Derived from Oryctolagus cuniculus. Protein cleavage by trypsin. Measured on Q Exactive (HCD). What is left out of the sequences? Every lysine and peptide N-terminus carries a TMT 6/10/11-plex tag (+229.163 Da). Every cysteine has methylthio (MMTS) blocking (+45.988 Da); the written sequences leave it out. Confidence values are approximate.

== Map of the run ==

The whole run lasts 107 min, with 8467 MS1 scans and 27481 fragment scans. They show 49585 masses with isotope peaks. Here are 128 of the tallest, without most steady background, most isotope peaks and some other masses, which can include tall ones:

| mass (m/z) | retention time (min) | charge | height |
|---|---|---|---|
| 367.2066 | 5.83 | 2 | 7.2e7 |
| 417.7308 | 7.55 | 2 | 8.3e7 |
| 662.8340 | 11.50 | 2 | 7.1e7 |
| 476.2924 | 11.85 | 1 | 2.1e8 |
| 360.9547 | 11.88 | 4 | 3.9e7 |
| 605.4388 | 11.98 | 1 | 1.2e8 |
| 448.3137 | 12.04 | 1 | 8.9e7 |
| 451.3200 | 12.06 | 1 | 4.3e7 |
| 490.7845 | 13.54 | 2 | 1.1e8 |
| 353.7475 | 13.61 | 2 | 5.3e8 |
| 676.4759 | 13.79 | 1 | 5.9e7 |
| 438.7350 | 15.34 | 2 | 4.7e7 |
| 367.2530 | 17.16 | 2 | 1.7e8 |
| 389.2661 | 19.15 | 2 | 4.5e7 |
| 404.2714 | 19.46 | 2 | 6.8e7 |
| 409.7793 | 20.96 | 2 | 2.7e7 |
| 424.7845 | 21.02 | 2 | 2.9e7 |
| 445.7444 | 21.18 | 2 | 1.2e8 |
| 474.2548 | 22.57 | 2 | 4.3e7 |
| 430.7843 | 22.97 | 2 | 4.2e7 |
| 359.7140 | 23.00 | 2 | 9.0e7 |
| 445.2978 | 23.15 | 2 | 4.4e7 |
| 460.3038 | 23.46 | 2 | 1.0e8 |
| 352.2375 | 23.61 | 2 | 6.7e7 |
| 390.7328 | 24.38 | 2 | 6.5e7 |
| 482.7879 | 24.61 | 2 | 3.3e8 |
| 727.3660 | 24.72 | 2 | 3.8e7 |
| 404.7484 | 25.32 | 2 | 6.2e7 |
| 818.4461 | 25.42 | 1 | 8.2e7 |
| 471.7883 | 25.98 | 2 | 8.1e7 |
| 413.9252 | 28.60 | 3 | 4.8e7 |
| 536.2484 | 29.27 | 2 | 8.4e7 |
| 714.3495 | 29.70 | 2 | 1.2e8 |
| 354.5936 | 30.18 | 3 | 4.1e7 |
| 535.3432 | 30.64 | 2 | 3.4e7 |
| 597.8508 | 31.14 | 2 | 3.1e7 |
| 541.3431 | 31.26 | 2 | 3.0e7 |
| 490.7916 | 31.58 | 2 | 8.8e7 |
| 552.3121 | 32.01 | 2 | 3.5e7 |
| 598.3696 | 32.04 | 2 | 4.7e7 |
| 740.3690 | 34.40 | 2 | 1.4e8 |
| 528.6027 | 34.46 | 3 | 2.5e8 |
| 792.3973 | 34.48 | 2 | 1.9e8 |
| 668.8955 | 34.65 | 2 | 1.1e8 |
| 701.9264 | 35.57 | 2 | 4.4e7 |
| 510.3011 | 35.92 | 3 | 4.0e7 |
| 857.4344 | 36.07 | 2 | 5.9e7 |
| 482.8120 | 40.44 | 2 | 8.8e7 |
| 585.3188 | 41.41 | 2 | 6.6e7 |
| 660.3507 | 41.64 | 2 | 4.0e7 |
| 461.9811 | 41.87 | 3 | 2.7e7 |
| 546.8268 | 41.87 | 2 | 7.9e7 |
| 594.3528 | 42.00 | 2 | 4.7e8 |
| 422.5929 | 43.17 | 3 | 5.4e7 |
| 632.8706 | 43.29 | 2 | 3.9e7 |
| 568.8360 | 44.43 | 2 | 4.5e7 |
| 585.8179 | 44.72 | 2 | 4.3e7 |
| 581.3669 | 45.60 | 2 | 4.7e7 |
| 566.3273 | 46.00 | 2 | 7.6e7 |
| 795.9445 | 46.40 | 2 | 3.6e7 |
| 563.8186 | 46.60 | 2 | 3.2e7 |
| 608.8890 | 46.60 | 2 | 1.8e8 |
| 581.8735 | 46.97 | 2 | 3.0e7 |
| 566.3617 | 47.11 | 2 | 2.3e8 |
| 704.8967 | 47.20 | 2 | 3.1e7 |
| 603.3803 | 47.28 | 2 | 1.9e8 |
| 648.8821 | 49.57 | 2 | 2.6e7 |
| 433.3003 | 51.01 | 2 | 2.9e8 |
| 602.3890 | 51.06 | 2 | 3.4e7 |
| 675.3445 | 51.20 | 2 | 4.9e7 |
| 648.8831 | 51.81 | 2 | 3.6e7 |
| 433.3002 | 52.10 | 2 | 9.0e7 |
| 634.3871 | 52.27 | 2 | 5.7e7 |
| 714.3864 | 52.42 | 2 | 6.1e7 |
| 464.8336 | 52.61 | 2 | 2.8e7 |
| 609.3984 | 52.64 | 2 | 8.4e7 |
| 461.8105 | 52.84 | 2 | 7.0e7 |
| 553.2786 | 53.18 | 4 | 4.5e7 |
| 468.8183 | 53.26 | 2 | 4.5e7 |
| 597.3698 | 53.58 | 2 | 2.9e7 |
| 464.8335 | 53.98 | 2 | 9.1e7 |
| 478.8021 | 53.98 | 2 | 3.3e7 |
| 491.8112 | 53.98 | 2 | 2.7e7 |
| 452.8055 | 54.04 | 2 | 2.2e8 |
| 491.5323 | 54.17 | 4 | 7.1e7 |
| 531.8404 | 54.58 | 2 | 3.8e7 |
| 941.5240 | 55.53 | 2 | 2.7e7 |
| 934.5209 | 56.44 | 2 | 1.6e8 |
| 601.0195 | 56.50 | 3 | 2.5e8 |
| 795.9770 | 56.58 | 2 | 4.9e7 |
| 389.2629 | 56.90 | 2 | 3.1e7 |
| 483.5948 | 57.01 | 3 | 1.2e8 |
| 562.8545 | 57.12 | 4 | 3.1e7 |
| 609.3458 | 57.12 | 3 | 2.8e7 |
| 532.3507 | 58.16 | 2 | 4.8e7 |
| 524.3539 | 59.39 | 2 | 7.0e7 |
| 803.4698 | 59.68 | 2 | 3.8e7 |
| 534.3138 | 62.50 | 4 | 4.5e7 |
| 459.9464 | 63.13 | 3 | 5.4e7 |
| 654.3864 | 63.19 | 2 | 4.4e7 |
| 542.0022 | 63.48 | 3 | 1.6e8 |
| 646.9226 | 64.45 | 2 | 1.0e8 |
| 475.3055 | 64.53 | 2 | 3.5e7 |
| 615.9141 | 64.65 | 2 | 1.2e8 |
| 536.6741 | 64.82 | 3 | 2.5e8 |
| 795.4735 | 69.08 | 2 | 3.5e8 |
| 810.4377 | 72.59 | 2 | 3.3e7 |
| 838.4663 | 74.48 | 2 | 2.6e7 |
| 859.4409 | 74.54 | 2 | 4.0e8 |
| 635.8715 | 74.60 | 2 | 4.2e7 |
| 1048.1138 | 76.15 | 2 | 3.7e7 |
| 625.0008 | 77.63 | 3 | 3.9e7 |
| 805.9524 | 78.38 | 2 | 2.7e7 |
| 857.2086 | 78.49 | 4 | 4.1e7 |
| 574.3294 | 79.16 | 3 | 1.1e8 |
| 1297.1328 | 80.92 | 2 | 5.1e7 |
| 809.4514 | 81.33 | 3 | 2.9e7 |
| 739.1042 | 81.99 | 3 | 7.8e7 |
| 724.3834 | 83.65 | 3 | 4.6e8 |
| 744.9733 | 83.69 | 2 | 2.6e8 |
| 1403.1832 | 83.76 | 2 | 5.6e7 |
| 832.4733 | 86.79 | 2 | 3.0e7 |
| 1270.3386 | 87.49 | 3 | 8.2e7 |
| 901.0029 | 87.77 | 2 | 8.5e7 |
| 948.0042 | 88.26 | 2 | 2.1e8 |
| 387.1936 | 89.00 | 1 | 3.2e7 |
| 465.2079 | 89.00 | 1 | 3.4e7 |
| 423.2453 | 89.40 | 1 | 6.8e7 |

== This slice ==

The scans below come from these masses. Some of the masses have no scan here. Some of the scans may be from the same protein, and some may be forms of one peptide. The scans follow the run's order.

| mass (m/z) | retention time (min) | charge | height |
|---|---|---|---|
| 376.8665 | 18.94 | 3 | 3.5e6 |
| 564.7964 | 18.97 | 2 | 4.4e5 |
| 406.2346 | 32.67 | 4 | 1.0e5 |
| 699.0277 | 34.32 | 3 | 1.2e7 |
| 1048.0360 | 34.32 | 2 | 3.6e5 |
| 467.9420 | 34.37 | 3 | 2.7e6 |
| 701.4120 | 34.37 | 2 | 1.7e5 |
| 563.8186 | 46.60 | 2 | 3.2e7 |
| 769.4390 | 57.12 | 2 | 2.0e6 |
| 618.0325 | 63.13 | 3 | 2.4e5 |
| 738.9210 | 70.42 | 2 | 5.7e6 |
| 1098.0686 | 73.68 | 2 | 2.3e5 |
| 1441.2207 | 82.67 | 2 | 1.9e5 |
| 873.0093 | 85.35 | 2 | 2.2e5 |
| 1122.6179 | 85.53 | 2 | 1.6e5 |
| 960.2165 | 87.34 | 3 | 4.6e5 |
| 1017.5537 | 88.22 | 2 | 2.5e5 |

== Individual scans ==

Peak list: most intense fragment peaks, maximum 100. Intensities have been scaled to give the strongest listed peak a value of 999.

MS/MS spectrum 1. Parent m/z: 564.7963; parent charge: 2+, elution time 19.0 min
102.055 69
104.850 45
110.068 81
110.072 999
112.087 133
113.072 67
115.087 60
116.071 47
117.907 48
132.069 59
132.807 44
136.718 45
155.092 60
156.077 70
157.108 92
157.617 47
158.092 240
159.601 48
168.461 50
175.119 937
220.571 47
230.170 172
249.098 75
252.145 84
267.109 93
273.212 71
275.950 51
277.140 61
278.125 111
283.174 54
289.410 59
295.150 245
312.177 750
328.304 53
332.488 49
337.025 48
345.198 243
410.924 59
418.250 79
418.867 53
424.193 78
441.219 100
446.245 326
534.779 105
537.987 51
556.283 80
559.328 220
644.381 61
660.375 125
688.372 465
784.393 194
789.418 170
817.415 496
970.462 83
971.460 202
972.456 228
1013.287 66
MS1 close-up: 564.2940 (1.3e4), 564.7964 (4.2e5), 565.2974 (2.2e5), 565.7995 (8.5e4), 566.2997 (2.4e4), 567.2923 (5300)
Peaks accounted for:
y1 +R	175.119
y2 +H	312.177
y3 +E	441.219
y6 +TIE	784.393
b1 +D	345.198
b2 +T	446.245
b3 +I	559.328
b4 +E	688.372
b5 +E	817.415
y1-18	157.108
y1-17	158.092
y2-17	295.150
y3-17	424.193
a2	418.250
a4	660.375
a5	789.418
prec-17(2+)	556.283
int. EH-18	249.098
int. EH	267.109
imm. E	102.055
imm. H	110.072
imm. R-17	112.087
tag ion	230.170
Best match: DTIEEHR 0.99
Protein: Tryptophan--tRNA ligase, cytoplasmic (WARS1, P23612)

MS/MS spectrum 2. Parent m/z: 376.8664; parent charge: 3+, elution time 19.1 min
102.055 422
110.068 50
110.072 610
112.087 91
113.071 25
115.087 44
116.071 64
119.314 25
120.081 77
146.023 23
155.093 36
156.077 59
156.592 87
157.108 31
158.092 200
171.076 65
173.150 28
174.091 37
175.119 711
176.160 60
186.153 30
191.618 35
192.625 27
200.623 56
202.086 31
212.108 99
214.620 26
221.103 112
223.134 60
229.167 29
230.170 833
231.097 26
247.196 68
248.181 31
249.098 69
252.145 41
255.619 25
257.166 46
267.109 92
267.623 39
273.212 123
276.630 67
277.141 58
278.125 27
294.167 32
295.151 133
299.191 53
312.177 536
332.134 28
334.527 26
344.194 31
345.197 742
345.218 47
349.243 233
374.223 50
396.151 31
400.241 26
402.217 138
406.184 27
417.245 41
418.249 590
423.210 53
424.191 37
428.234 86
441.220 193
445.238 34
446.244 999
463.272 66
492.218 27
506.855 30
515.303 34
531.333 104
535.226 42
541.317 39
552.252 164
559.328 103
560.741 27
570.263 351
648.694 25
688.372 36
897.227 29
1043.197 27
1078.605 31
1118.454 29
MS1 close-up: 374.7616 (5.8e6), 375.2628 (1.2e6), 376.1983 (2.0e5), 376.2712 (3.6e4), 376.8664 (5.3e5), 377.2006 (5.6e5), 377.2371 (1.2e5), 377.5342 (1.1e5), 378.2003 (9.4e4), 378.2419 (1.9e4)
The same neutral mass as scan 1, in a different charge state and at about the same time. Recurring here: scan 1's b1, b2, b3, b4, y1, y2 and y3.
Peaks accounted for:
y1 +R	175.119
y2 +H	312.177
y2(2+)	156.592
y3 +E	441.220
y4 +E	570.263
b1 +D	345.197
b2 +T	446.244
b3 +I	559.328
b4 +E	688.372
y1-18	157.108
y1-17	158.092
y2-18	294.167
y2-17	295.151
y3-18	423.210
y3-17	424.191
y3-18(2+)	212.108
y4-18	552.252
y4-18(2+)	276.630
b2-18	428.234
b3-18	541.317
a2	418.249
a3	531.333
int. EH-18	249.098
int. EH	267.109
int. EEH	396.151
imm. E	102.055
imm. H	110.072
imm. R-17	112.087
tag ion	230.170
Best match: DTIEEHR 0.99
Protein: Tryptophan--tRNA ligase, cytoplasmic (WARS1, P23612)

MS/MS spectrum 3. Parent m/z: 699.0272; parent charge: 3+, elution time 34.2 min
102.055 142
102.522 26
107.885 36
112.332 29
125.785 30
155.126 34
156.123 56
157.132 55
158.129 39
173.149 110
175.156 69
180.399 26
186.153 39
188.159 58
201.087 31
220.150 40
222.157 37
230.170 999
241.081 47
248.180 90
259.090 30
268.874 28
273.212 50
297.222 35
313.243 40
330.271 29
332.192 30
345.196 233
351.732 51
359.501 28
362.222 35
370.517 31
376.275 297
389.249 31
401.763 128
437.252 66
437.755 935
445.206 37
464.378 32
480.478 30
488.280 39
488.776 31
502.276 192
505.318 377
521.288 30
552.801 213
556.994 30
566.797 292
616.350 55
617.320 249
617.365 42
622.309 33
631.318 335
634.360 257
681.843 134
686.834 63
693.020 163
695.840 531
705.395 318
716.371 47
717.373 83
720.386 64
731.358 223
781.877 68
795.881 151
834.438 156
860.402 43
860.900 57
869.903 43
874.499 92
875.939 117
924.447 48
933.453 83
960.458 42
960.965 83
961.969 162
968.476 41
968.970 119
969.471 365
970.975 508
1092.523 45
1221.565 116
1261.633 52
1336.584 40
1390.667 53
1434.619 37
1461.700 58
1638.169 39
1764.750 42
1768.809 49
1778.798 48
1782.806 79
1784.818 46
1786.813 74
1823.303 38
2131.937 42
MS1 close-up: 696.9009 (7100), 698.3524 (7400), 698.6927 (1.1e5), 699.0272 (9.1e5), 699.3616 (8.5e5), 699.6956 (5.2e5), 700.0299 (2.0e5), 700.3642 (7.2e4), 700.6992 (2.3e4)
Peaks accounted for:
y1 +K	376.275
y2 +E	505.318
y3 +E	634.360
y4 +A	705.395
y5 +E	834.438
y7 +EE	1092.523
y8 +E	1221.565
y9 +D	1336.584
y11(2+) +KG	875.939
b1 +D	345.196
b2(2+) +K	351.732
b4 +GD	874.499
b4(2+)	437.755
b5(2+) +E	502.276
b6(2+) +E	566.797
b7 +E	1261.633
b7(2+)	631.318
b8 +E	1390.667
b8(2+)	695.840
b9 +A	1461.700
b9(2+)	731.358
b10(2+) +E	795.881
b11(2+) +E	860.402
y3-18	616.350
b7-18(2+)	622.309
b8-18(2+)	686.834
prec-18(3+)	693.020
int. EA	201.087
int. EE-18	241.081
int. EE	259.090
imm. E	102.055
tag ion	230.170
b11(2+) isotope	860.900
Best match: DKGDEEEEAEEK 0.99
Protein: Calnexin (CANX, G1U6H0)

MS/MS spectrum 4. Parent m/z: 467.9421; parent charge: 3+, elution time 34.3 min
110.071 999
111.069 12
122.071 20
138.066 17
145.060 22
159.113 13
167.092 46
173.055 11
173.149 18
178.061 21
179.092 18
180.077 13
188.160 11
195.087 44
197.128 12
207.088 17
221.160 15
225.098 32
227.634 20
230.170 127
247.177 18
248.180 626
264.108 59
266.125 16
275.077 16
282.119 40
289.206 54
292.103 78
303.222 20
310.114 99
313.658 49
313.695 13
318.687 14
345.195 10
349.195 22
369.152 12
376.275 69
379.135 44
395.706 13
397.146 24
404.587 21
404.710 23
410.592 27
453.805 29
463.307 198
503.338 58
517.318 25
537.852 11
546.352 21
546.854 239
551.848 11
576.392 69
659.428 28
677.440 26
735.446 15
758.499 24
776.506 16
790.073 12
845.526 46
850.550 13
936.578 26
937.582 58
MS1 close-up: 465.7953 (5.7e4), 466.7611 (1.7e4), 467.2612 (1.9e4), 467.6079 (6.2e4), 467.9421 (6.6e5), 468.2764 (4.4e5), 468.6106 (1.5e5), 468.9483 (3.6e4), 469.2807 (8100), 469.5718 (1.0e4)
Peaks accounted for:
y1 +K	376.275
y2 +S	463.307
y3 +L	576.392
y4 +T	677.440
y5 +V	776.506
b1 +D	345.195
b4(2+) +GHS	313.658
y4-18	659.428
y5-18	758.499
y6-18	845.526
b6-18(2+)	404.710
int. GH-28	167.092
int. GH	195.087
int. HS-18	207.088
int. HS	225.098
int. GHS-18	264.108
int. GHS	282.119
imm. H	110.071
tag ion	230.170
Best match: DGHSVTLSK 0.99
Protein: Protein S100-A10 (S100A10, G1SNE8)

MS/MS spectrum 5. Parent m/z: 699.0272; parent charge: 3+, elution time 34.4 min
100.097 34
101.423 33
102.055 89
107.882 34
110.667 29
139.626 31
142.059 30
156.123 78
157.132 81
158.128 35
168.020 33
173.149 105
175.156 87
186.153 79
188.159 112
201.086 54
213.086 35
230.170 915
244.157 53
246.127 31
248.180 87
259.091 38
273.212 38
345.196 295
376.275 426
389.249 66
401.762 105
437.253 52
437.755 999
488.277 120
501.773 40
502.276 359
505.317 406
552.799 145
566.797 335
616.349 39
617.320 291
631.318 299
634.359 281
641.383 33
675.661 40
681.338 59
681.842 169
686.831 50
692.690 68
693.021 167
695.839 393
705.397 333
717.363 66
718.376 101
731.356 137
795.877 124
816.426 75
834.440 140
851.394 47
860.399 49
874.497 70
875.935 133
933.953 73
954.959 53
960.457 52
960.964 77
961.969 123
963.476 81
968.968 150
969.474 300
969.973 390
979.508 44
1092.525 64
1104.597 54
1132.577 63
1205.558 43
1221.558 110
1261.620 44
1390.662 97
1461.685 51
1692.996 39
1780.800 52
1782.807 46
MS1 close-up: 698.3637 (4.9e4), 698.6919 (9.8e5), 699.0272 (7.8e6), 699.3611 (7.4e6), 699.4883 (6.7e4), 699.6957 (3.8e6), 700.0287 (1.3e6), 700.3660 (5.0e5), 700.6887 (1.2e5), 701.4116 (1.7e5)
The same precursor as scan 3 and at about the same time. Shared peaks include that scan's y1, y2, y3, y4, y5, y7, y8 and y11(2+).
Peaks accounted for:
y1 +K	376.275
y2 +E	505.317
y3 +E	634.359
y4 +A	705.397
y5 +E	834.440
y6 +E	963.476
y7 +E	1092.525
y8 +E	1221.558
y11(2+) +KGD	875.935
b1 +D	345.196
b4 +KGD	874.497
b4(2+)	437.755
b5(2+) +E	502.276
b6 +E	1132.577
b6(2+)	566.797
b7 +E	1261.620
b7(2+)	631.318
b8 +E	1390.662
b8(2+)	695.839
b9(2+) +A	731.356
b10(2+) +E	795.877
b11(2+) +E	860.399
y2-18(2+)	244.157
y3-18	616.349
y5-18	816.426
b8-18(2+)	686.831
b11-18(2+)	851.394
a6	1104.597
prec-18(3+)	693.021
int. EA	201.086
int. EE	259.091
imm. E	102.055
tag ion	230.170
Best match: DKGDEEEEAEEK 0.99
Protein: Calnexin (CANX, G1U6H0)

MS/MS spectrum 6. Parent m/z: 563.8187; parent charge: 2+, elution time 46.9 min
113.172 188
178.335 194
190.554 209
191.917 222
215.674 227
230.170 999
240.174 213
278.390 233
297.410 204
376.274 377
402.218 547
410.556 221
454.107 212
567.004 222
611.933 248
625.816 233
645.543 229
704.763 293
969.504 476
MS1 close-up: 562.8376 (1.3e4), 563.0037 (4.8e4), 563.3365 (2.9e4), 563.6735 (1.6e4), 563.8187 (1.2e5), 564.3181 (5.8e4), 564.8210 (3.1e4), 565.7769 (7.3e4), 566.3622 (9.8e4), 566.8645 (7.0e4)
Peaks accounted for: none
Best match: not identified

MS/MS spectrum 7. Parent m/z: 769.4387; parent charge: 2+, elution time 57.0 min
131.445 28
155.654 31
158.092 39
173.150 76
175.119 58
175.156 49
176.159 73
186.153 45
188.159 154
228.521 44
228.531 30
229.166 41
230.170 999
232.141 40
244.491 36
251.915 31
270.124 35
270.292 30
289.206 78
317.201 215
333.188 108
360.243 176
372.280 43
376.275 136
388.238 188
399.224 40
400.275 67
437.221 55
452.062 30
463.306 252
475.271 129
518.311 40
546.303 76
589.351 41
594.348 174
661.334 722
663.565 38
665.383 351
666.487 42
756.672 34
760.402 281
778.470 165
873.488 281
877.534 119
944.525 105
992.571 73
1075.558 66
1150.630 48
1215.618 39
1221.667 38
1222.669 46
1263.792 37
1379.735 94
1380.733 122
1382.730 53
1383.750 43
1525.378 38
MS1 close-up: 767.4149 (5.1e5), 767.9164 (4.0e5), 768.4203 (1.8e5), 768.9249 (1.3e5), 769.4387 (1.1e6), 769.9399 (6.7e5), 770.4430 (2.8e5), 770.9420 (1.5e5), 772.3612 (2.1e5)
Peaks accounted for:
y1 +K	376.275
y2 +S	463.306
y3 +M	594.348
y4 +A	665.383
y5 +L	778.470
y6 +V	877.534
y7 +D	992.571
y9 +SA	1150.630
y10 +A	1221.667
b1 +S	317.201
b2 +A	388.238
b3 +S	475.271
b4 +A	546.303
b5 +D	661.334
b6 +V	760.402
b7 +L	873.488
b8 +A	944.525
b9 +M	1075.558
a1	289.206
a2	360.243
a4	518.311
int. ADVL	399.224
tag ion	230.170
y10 isotope	1222.669
Best match: SASADVLAMSK 0.99
Protein: Cytochrome b-c1 complex subunit Rieske, mitochondrial (U3KMU6)

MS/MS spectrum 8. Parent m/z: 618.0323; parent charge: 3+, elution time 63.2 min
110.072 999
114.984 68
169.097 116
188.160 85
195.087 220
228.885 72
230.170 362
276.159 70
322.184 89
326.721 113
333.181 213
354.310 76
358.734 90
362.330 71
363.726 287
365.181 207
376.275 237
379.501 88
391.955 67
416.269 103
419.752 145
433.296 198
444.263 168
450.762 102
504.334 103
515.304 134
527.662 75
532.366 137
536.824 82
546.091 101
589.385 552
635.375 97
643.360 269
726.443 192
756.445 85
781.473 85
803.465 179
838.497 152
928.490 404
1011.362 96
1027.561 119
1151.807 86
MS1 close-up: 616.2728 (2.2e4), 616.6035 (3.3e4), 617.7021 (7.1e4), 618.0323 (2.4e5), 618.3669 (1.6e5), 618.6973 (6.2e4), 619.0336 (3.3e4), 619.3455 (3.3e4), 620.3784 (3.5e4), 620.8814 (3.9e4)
Peaks accounted for:
y1 +K	376.275
y2 +G	433.296
y3 +V	532.366
y4 +G	589.385
y5 +H	726.443
y5(2+)	363.726
b2 +DV	444.263
b3 +A	515.304
b4 +Q	643.360
b5 +L	756.445
b7 +GD	928.490
b8 +V	1027.561
a2	416.269
int. HG	195.087
imm. H	110.072
tag ion	230.170
Best match: DVAQLGDVVHGVGK 0.90
Protein: NAD-dependent protein deacetylase (SIRT3, A0A5F9DF19)

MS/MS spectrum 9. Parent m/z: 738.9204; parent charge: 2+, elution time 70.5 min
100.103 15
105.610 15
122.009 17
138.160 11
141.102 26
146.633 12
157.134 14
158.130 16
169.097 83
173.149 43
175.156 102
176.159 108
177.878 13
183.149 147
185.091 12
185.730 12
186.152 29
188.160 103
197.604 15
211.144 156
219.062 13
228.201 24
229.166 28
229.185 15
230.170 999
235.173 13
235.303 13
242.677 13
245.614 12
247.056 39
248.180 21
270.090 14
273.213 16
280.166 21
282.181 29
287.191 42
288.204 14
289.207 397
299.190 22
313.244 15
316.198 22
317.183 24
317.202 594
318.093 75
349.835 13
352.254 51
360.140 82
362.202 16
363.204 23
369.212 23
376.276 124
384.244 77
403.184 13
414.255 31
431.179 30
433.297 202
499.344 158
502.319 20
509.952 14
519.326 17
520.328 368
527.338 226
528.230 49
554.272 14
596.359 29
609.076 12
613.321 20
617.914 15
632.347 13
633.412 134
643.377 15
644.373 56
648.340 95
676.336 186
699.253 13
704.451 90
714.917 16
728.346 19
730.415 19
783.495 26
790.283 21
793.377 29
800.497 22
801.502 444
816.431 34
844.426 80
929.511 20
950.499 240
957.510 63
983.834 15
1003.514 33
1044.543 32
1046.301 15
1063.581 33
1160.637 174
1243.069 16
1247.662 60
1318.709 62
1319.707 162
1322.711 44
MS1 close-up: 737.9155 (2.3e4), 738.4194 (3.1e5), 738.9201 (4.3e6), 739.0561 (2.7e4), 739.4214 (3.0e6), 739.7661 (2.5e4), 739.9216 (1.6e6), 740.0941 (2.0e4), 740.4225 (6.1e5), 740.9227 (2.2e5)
Peaks accounted for:
y1 +K	376.276
y2 +G	433.297
y3 +S	520.328
y4 +L	633.412
y5 +A	704.451
y6 +P	801.502
y7 +C	950.499
y8 +I	1063.581
y9 +P	1160.637
b1 +S	317.202
b2 +P	414.255
b3 +I	527.338
b4 +C	676.336
b6 +PA	844.426
b7 +L	957.510
b8 +S	1044.543
y3-18	502.319
y6-18	783.495
a1	289.207
a3	499.344
a4	648.340
a6	816.431
a7	929.511
int. PA-28	141.102
int. PA	169.097
int. PI-28	183.149
int. PI	211.144
int. CP-28	219.062
int. CP	247.056
int. PAL	282.181
int. CPA	318.093
int. PIC	360.140
int. PALS	369.212
int. ICPA	431.179
int. PICPA	528.230
tag ion	230.170
Best match: SPICPALSGK 0.99
Protein: NAD-dependent protein deacylase sirtuin-5, mitochondrial (SIRT5, A0A5F9CZ57)

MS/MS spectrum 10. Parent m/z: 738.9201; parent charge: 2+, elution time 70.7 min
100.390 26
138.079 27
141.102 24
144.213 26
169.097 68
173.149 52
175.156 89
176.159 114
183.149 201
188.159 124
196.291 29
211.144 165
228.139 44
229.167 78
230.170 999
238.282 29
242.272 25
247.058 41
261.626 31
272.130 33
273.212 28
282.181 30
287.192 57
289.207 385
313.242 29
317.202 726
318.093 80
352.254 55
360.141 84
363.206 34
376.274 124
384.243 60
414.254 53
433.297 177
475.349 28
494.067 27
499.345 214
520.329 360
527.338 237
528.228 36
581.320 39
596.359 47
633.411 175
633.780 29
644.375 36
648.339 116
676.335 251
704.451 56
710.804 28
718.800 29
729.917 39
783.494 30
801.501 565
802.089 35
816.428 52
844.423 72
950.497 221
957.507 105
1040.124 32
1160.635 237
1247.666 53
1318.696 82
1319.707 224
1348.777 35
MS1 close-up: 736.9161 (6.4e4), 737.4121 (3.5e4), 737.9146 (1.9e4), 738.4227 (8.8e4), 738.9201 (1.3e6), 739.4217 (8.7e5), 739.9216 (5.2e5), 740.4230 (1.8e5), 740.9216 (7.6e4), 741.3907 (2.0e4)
The same precursor as scan 9 and at about the same time. Recurring here: that scan's y1, y2, y3, y4, y5, y6, y7 and y9.
Peaks accounted for:
y1 +K	376.274
y2 +G	433.297
y3 +S	520.329
y4 +L	633.411
y5 +A	704.451
y6 +P	801.501
y7 +C	950.497
y9 +PI	1160.635
b1 +S	317.202
b2 +P	414.254
b3 +I	527.338
b4 +C	676.335
b6 +PA	844.423
b7 +L	957.507
y6-18	783.494
a1	289.207
a3	499.345
a4	648.339
a6	816.428
prec-18(2+)	729.917
int. PA-28	141.102
int. PA	169.097
int. PI-28	183.149
int. PI	211.144
int. CP	247.058
int. PAL	282.181
int. CPA	318.093
int. PIC	360.141
int. PICPA	528.228
tag ion	230.170
Best match: SPICPALSGK 0.99
Protein: NAD-dependent protein deacylase sirtuin-5, mitochondrial (SIRT5, A0A5F9CZ57)

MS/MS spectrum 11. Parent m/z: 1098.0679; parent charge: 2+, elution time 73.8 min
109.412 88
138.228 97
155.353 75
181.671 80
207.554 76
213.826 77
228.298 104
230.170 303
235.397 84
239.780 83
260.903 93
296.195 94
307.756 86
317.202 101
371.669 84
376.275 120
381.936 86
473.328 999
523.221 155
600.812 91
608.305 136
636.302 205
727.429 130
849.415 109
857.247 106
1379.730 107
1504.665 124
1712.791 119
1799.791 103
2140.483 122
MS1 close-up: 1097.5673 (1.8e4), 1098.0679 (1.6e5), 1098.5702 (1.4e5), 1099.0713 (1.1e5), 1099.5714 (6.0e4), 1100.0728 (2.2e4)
Peaks accounted for:
y1 +K	376.275
y2 +P	473.328
b1 +S	317.202
b3 +GC	523.221
b4 +I	636.302
b6 +VN	849.415
a4	608.305
tag ion	230.170
Best match: SGCIVNNPAEFTVDPK 0.90
Protein: Filamin B (FLNB, A0A5F9C4T1)

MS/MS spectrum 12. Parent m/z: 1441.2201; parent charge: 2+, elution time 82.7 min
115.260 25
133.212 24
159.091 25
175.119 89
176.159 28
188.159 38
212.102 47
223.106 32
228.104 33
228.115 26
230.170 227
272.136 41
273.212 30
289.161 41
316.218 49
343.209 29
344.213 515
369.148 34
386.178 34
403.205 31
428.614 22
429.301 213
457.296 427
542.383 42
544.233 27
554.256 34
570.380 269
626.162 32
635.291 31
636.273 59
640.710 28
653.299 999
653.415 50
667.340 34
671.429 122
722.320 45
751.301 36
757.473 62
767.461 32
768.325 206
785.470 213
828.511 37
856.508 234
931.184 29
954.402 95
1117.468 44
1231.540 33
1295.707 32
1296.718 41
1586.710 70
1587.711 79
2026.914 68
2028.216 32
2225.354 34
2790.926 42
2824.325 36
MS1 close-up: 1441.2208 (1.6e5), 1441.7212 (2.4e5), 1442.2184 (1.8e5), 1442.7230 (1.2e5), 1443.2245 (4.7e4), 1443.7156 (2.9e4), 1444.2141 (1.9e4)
Peaks accounted for:
y1 +R	175.119
y2 +N	289.161
y3 +N	403.205
y5 +SY	653.299
y6 +N(deam)	768.325
y7 +W	954.402
y8 +Y	1117.468
y12	1586.710
b1 +N	344.213
b2 +I	457.296
b3 +I	570.380
b4 +T	671.429
b5 +N	785.470
b6 +A	856.508
b10	1295.707
y2-17	272.136
y3-17	386.178
y5-18	635.291
y5-17	636.273
y6-17	751.301
b4-18	653.415
b5-18	767.461
a1	316.218
a2	429.301
a3	542.383
a5	757.473
a6	828.511
int. PN	212.102
int. PNLDN	554.256
int. PNLDNI	667.340
imm. W	159.091
tag ion	230.170
b10 isotope	1296.718
y12 isotope	1587.711
Best match: NIITNAPNLDNIELYWN(deam)SYNNR 0.99
Protein: Protein NDRG2 (NDRG2, A0A5F9CRD1)

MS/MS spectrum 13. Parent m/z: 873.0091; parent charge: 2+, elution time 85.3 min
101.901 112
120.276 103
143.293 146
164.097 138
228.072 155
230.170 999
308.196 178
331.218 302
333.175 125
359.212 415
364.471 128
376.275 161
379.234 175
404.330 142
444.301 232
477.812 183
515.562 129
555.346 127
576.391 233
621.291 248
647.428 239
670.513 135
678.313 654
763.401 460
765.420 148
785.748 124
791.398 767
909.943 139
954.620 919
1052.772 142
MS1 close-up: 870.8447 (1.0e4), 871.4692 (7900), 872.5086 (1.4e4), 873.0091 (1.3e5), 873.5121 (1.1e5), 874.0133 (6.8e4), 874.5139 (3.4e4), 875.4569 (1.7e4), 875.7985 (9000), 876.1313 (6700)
Peaks accounted for:
y1 +K	376.275
y3 +SL	576.391
y4 +A	647.428
y7 +PPI	954.620
y7(2+)	477.812
b1 +E	359.212
b3 +LC	621.291
b4 +G	678.313
b5 +L	791.398
a1	331.218
a2	444.301
a5	763.401
int. LPP	308.196
int. PPIA	379.234
tag ion	230.170
Best match: ELCGLPPIASLK 0.99
Protein: Phosphoinositide phospholipase C (PLCL1, A0A5F9CT23)

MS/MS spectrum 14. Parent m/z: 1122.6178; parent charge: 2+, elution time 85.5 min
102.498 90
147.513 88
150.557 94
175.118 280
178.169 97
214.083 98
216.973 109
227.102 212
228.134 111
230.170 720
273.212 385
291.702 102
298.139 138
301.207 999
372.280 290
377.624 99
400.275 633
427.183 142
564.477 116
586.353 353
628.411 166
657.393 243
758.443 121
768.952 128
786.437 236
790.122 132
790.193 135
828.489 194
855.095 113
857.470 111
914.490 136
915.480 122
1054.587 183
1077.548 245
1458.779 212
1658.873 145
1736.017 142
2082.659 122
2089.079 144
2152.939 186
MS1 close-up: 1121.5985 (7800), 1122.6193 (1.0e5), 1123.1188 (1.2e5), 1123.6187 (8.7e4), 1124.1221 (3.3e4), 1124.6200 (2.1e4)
Peaks accounted for:
y1 +R	175.118
y5	628.411
y7 +AE	828.489
y9 +PE	1054.587
y13	1458.779
y15 +AE	1658.873
b1 +A	301.207
b2 +V	400.275
b3 +W	586.353
b4 +A	657.393
b5 +E	786.437
b6 +A	857.470
b7 +G	914.490
b8 +Y	1077.548
a1	273.212
a2	372.280
a5	758.443
int. PE	227.102
int. LN	228.134
int. PEA	298.139
int. PEAE	427.183
tag ion	230.170
Best match: AVWAEAGYLPEAELLNLR 0.99
Protein: Transketolase (TKT, G1TAH7)

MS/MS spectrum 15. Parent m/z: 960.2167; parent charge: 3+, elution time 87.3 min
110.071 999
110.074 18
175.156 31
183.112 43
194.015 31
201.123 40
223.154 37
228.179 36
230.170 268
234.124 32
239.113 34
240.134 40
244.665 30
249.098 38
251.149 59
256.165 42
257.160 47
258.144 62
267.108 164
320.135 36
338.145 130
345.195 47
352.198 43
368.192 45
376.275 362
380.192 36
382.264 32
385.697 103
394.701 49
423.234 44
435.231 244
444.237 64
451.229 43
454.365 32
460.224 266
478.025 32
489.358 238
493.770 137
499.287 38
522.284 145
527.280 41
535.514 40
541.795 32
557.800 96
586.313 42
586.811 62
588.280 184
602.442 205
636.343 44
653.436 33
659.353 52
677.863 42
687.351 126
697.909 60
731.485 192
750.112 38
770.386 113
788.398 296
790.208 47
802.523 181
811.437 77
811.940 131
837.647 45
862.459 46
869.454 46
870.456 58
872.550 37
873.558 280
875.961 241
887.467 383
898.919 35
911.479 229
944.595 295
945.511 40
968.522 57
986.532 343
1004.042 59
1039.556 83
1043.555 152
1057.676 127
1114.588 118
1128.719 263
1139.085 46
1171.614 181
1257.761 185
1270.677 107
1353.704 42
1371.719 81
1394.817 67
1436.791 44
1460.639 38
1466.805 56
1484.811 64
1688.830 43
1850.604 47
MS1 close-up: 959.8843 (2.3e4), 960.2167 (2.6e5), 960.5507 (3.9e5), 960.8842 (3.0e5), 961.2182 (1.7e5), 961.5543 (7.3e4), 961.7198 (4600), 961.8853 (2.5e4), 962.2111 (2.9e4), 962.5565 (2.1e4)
Peaks accounted for:
y1 +K	376.275
y2 +L	489.358
y3 +L	602.442
y4 +E	731.485
y5 +A	802.523
y6 +A	873.558
y7 +A	944.595
y8 +L	1057.676
y9 +A	1128.719
y10 +E	1257.761
y11 +H	1394.817
y11(2+)	697.909
b1 +D	345.195
b2 +D	460.224
b3 +Q	588.280
b4 +V	687.351
b5 +T	788.398
b6 +V	887.467
b7 +V	986.532
b8 +G	1043.555
b9 +A	1114.588
b10 +G	1171.614
b11 +V	1270.677
b12 +T	1371.719
b13 +L	1484.811
b14(2+) +H	811.437
b15(2+) +E	875.961
b16(2+) +A	911.479
b21(2+)	1139.085
b5-18	770.386
b6-18	869.454
b7-18	968.522
b12-18	1353.704
b13-18	1466.805
a4	659.353
int. VT-18	183.112
int. VT	201.123
int. LH-28	223.154
int. HE-28	239.113
int. GVT-18	240.134
int. HE-18	249.098
int. LH	251.149
int. VVG	256.165
int. GVT	258.144
int. HE	267.108
int. HEA-18	320.135
int. HEA	338.145
int. TLH	352.198
int. LHE	380.192
int. LHEA	451.229
imm. H	110.071
tag ion	230.170
b14(2+) isotope	811.940
Best match: DDQVTVVGAGVTLHEALAAAELLK 0.99
Protein: Transketolase (TKT, G1TAH7)

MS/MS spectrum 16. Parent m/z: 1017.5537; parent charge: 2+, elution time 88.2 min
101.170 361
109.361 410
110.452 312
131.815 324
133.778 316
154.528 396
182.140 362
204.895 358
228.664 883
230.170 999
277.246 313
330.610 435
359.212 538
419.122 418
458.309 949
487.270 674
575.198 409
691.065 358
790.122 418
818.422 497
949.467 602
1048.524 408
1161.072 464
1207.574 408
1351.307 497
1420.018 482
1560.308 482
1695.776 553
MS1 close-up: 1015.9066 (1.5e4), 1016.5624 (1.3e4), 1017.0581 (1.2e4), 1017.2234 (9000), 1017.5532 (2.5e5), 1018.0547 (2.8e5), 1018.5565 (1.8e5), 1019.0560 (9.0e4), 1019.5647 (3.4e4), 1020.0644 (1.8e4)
Peaks accounted for:
y4	458.309
b1 +E	359.212
b2 +Q	487.270
b5 +MVT	818.422
b6 +M	949.467
b7 +V	1048.524
tag ion	230.170
Best match: EQMVTMVATLQDLIGR 0.85
Protein: CDK5 regulatory subunit associated protein 3 (CDK5RAP3, A0A5F9CRJ0)

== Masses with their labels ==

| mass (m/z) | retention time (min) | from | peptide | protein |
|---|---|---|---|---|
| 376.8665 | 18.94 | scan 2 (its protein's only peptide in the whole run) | DTIEEHR | WARS1 (rests on one peptide) |
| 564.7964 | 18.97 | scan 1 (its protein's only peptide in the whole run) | DTIEEHR | WARS1 (rests on one peptide) |
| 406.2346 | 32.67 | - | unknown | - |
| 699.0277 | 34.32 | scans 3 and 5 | DKGDEEEEAEEK | CANX |
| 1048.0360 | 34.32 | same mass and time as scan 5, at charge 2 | DKGDEEEEAEEK | CANX |
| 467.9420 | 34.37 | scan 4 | DGHSVTLSK | S100A10 |
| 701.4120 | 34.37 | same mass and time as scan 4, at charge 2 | DGHSVTLSK | S100A10 |
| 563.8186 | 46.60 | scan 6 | unknown | - |
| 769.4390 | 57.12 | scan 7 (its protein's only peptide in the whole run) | SASADVLAMSK | Cytochrome b-c1 complex subunit Rieske, mitochondrial (U3KMU6) (rests on one peptide) |
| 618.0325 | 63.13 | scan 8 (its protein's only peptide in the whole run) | DVAQLGDVVHGVGK | SIRT3 (rests on one peptide) |
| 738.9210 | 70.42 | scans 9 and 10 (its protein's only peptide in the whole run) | SPICPALSGK | SIRT5 (rests on one peptide) |
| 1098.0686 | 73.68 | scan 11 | SGCIVNNPAEFTVDPK | FLNB |
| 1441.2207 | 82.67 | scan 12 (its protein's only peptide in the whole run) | NIITNAPNLDNIELYWN(deam)SYNNR | NDRG2 (rests on one peptide) |
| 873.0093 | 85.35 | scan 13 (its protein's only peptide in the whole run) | ELCGLPPIASLK | PLCL1 (rests on one peptide) |
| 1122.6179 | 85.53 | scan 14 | AVWAEAGYLPEAELLNLR | TKT |
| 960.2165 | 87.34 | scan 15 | DDQVTVVGAGVTLHEALAAAELLK | TKT |
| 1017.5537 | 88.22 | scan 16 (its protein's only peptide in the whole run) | EQMVTMVATLQDLIGR | CDK5RAP3 (rests on one peptide) |

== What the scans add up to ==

- Scans 14 and 15: 2 peptides of Transketolase (TKT, G1TAH7). These scans cover residues 84-101 and 500-523 of its 623 residues.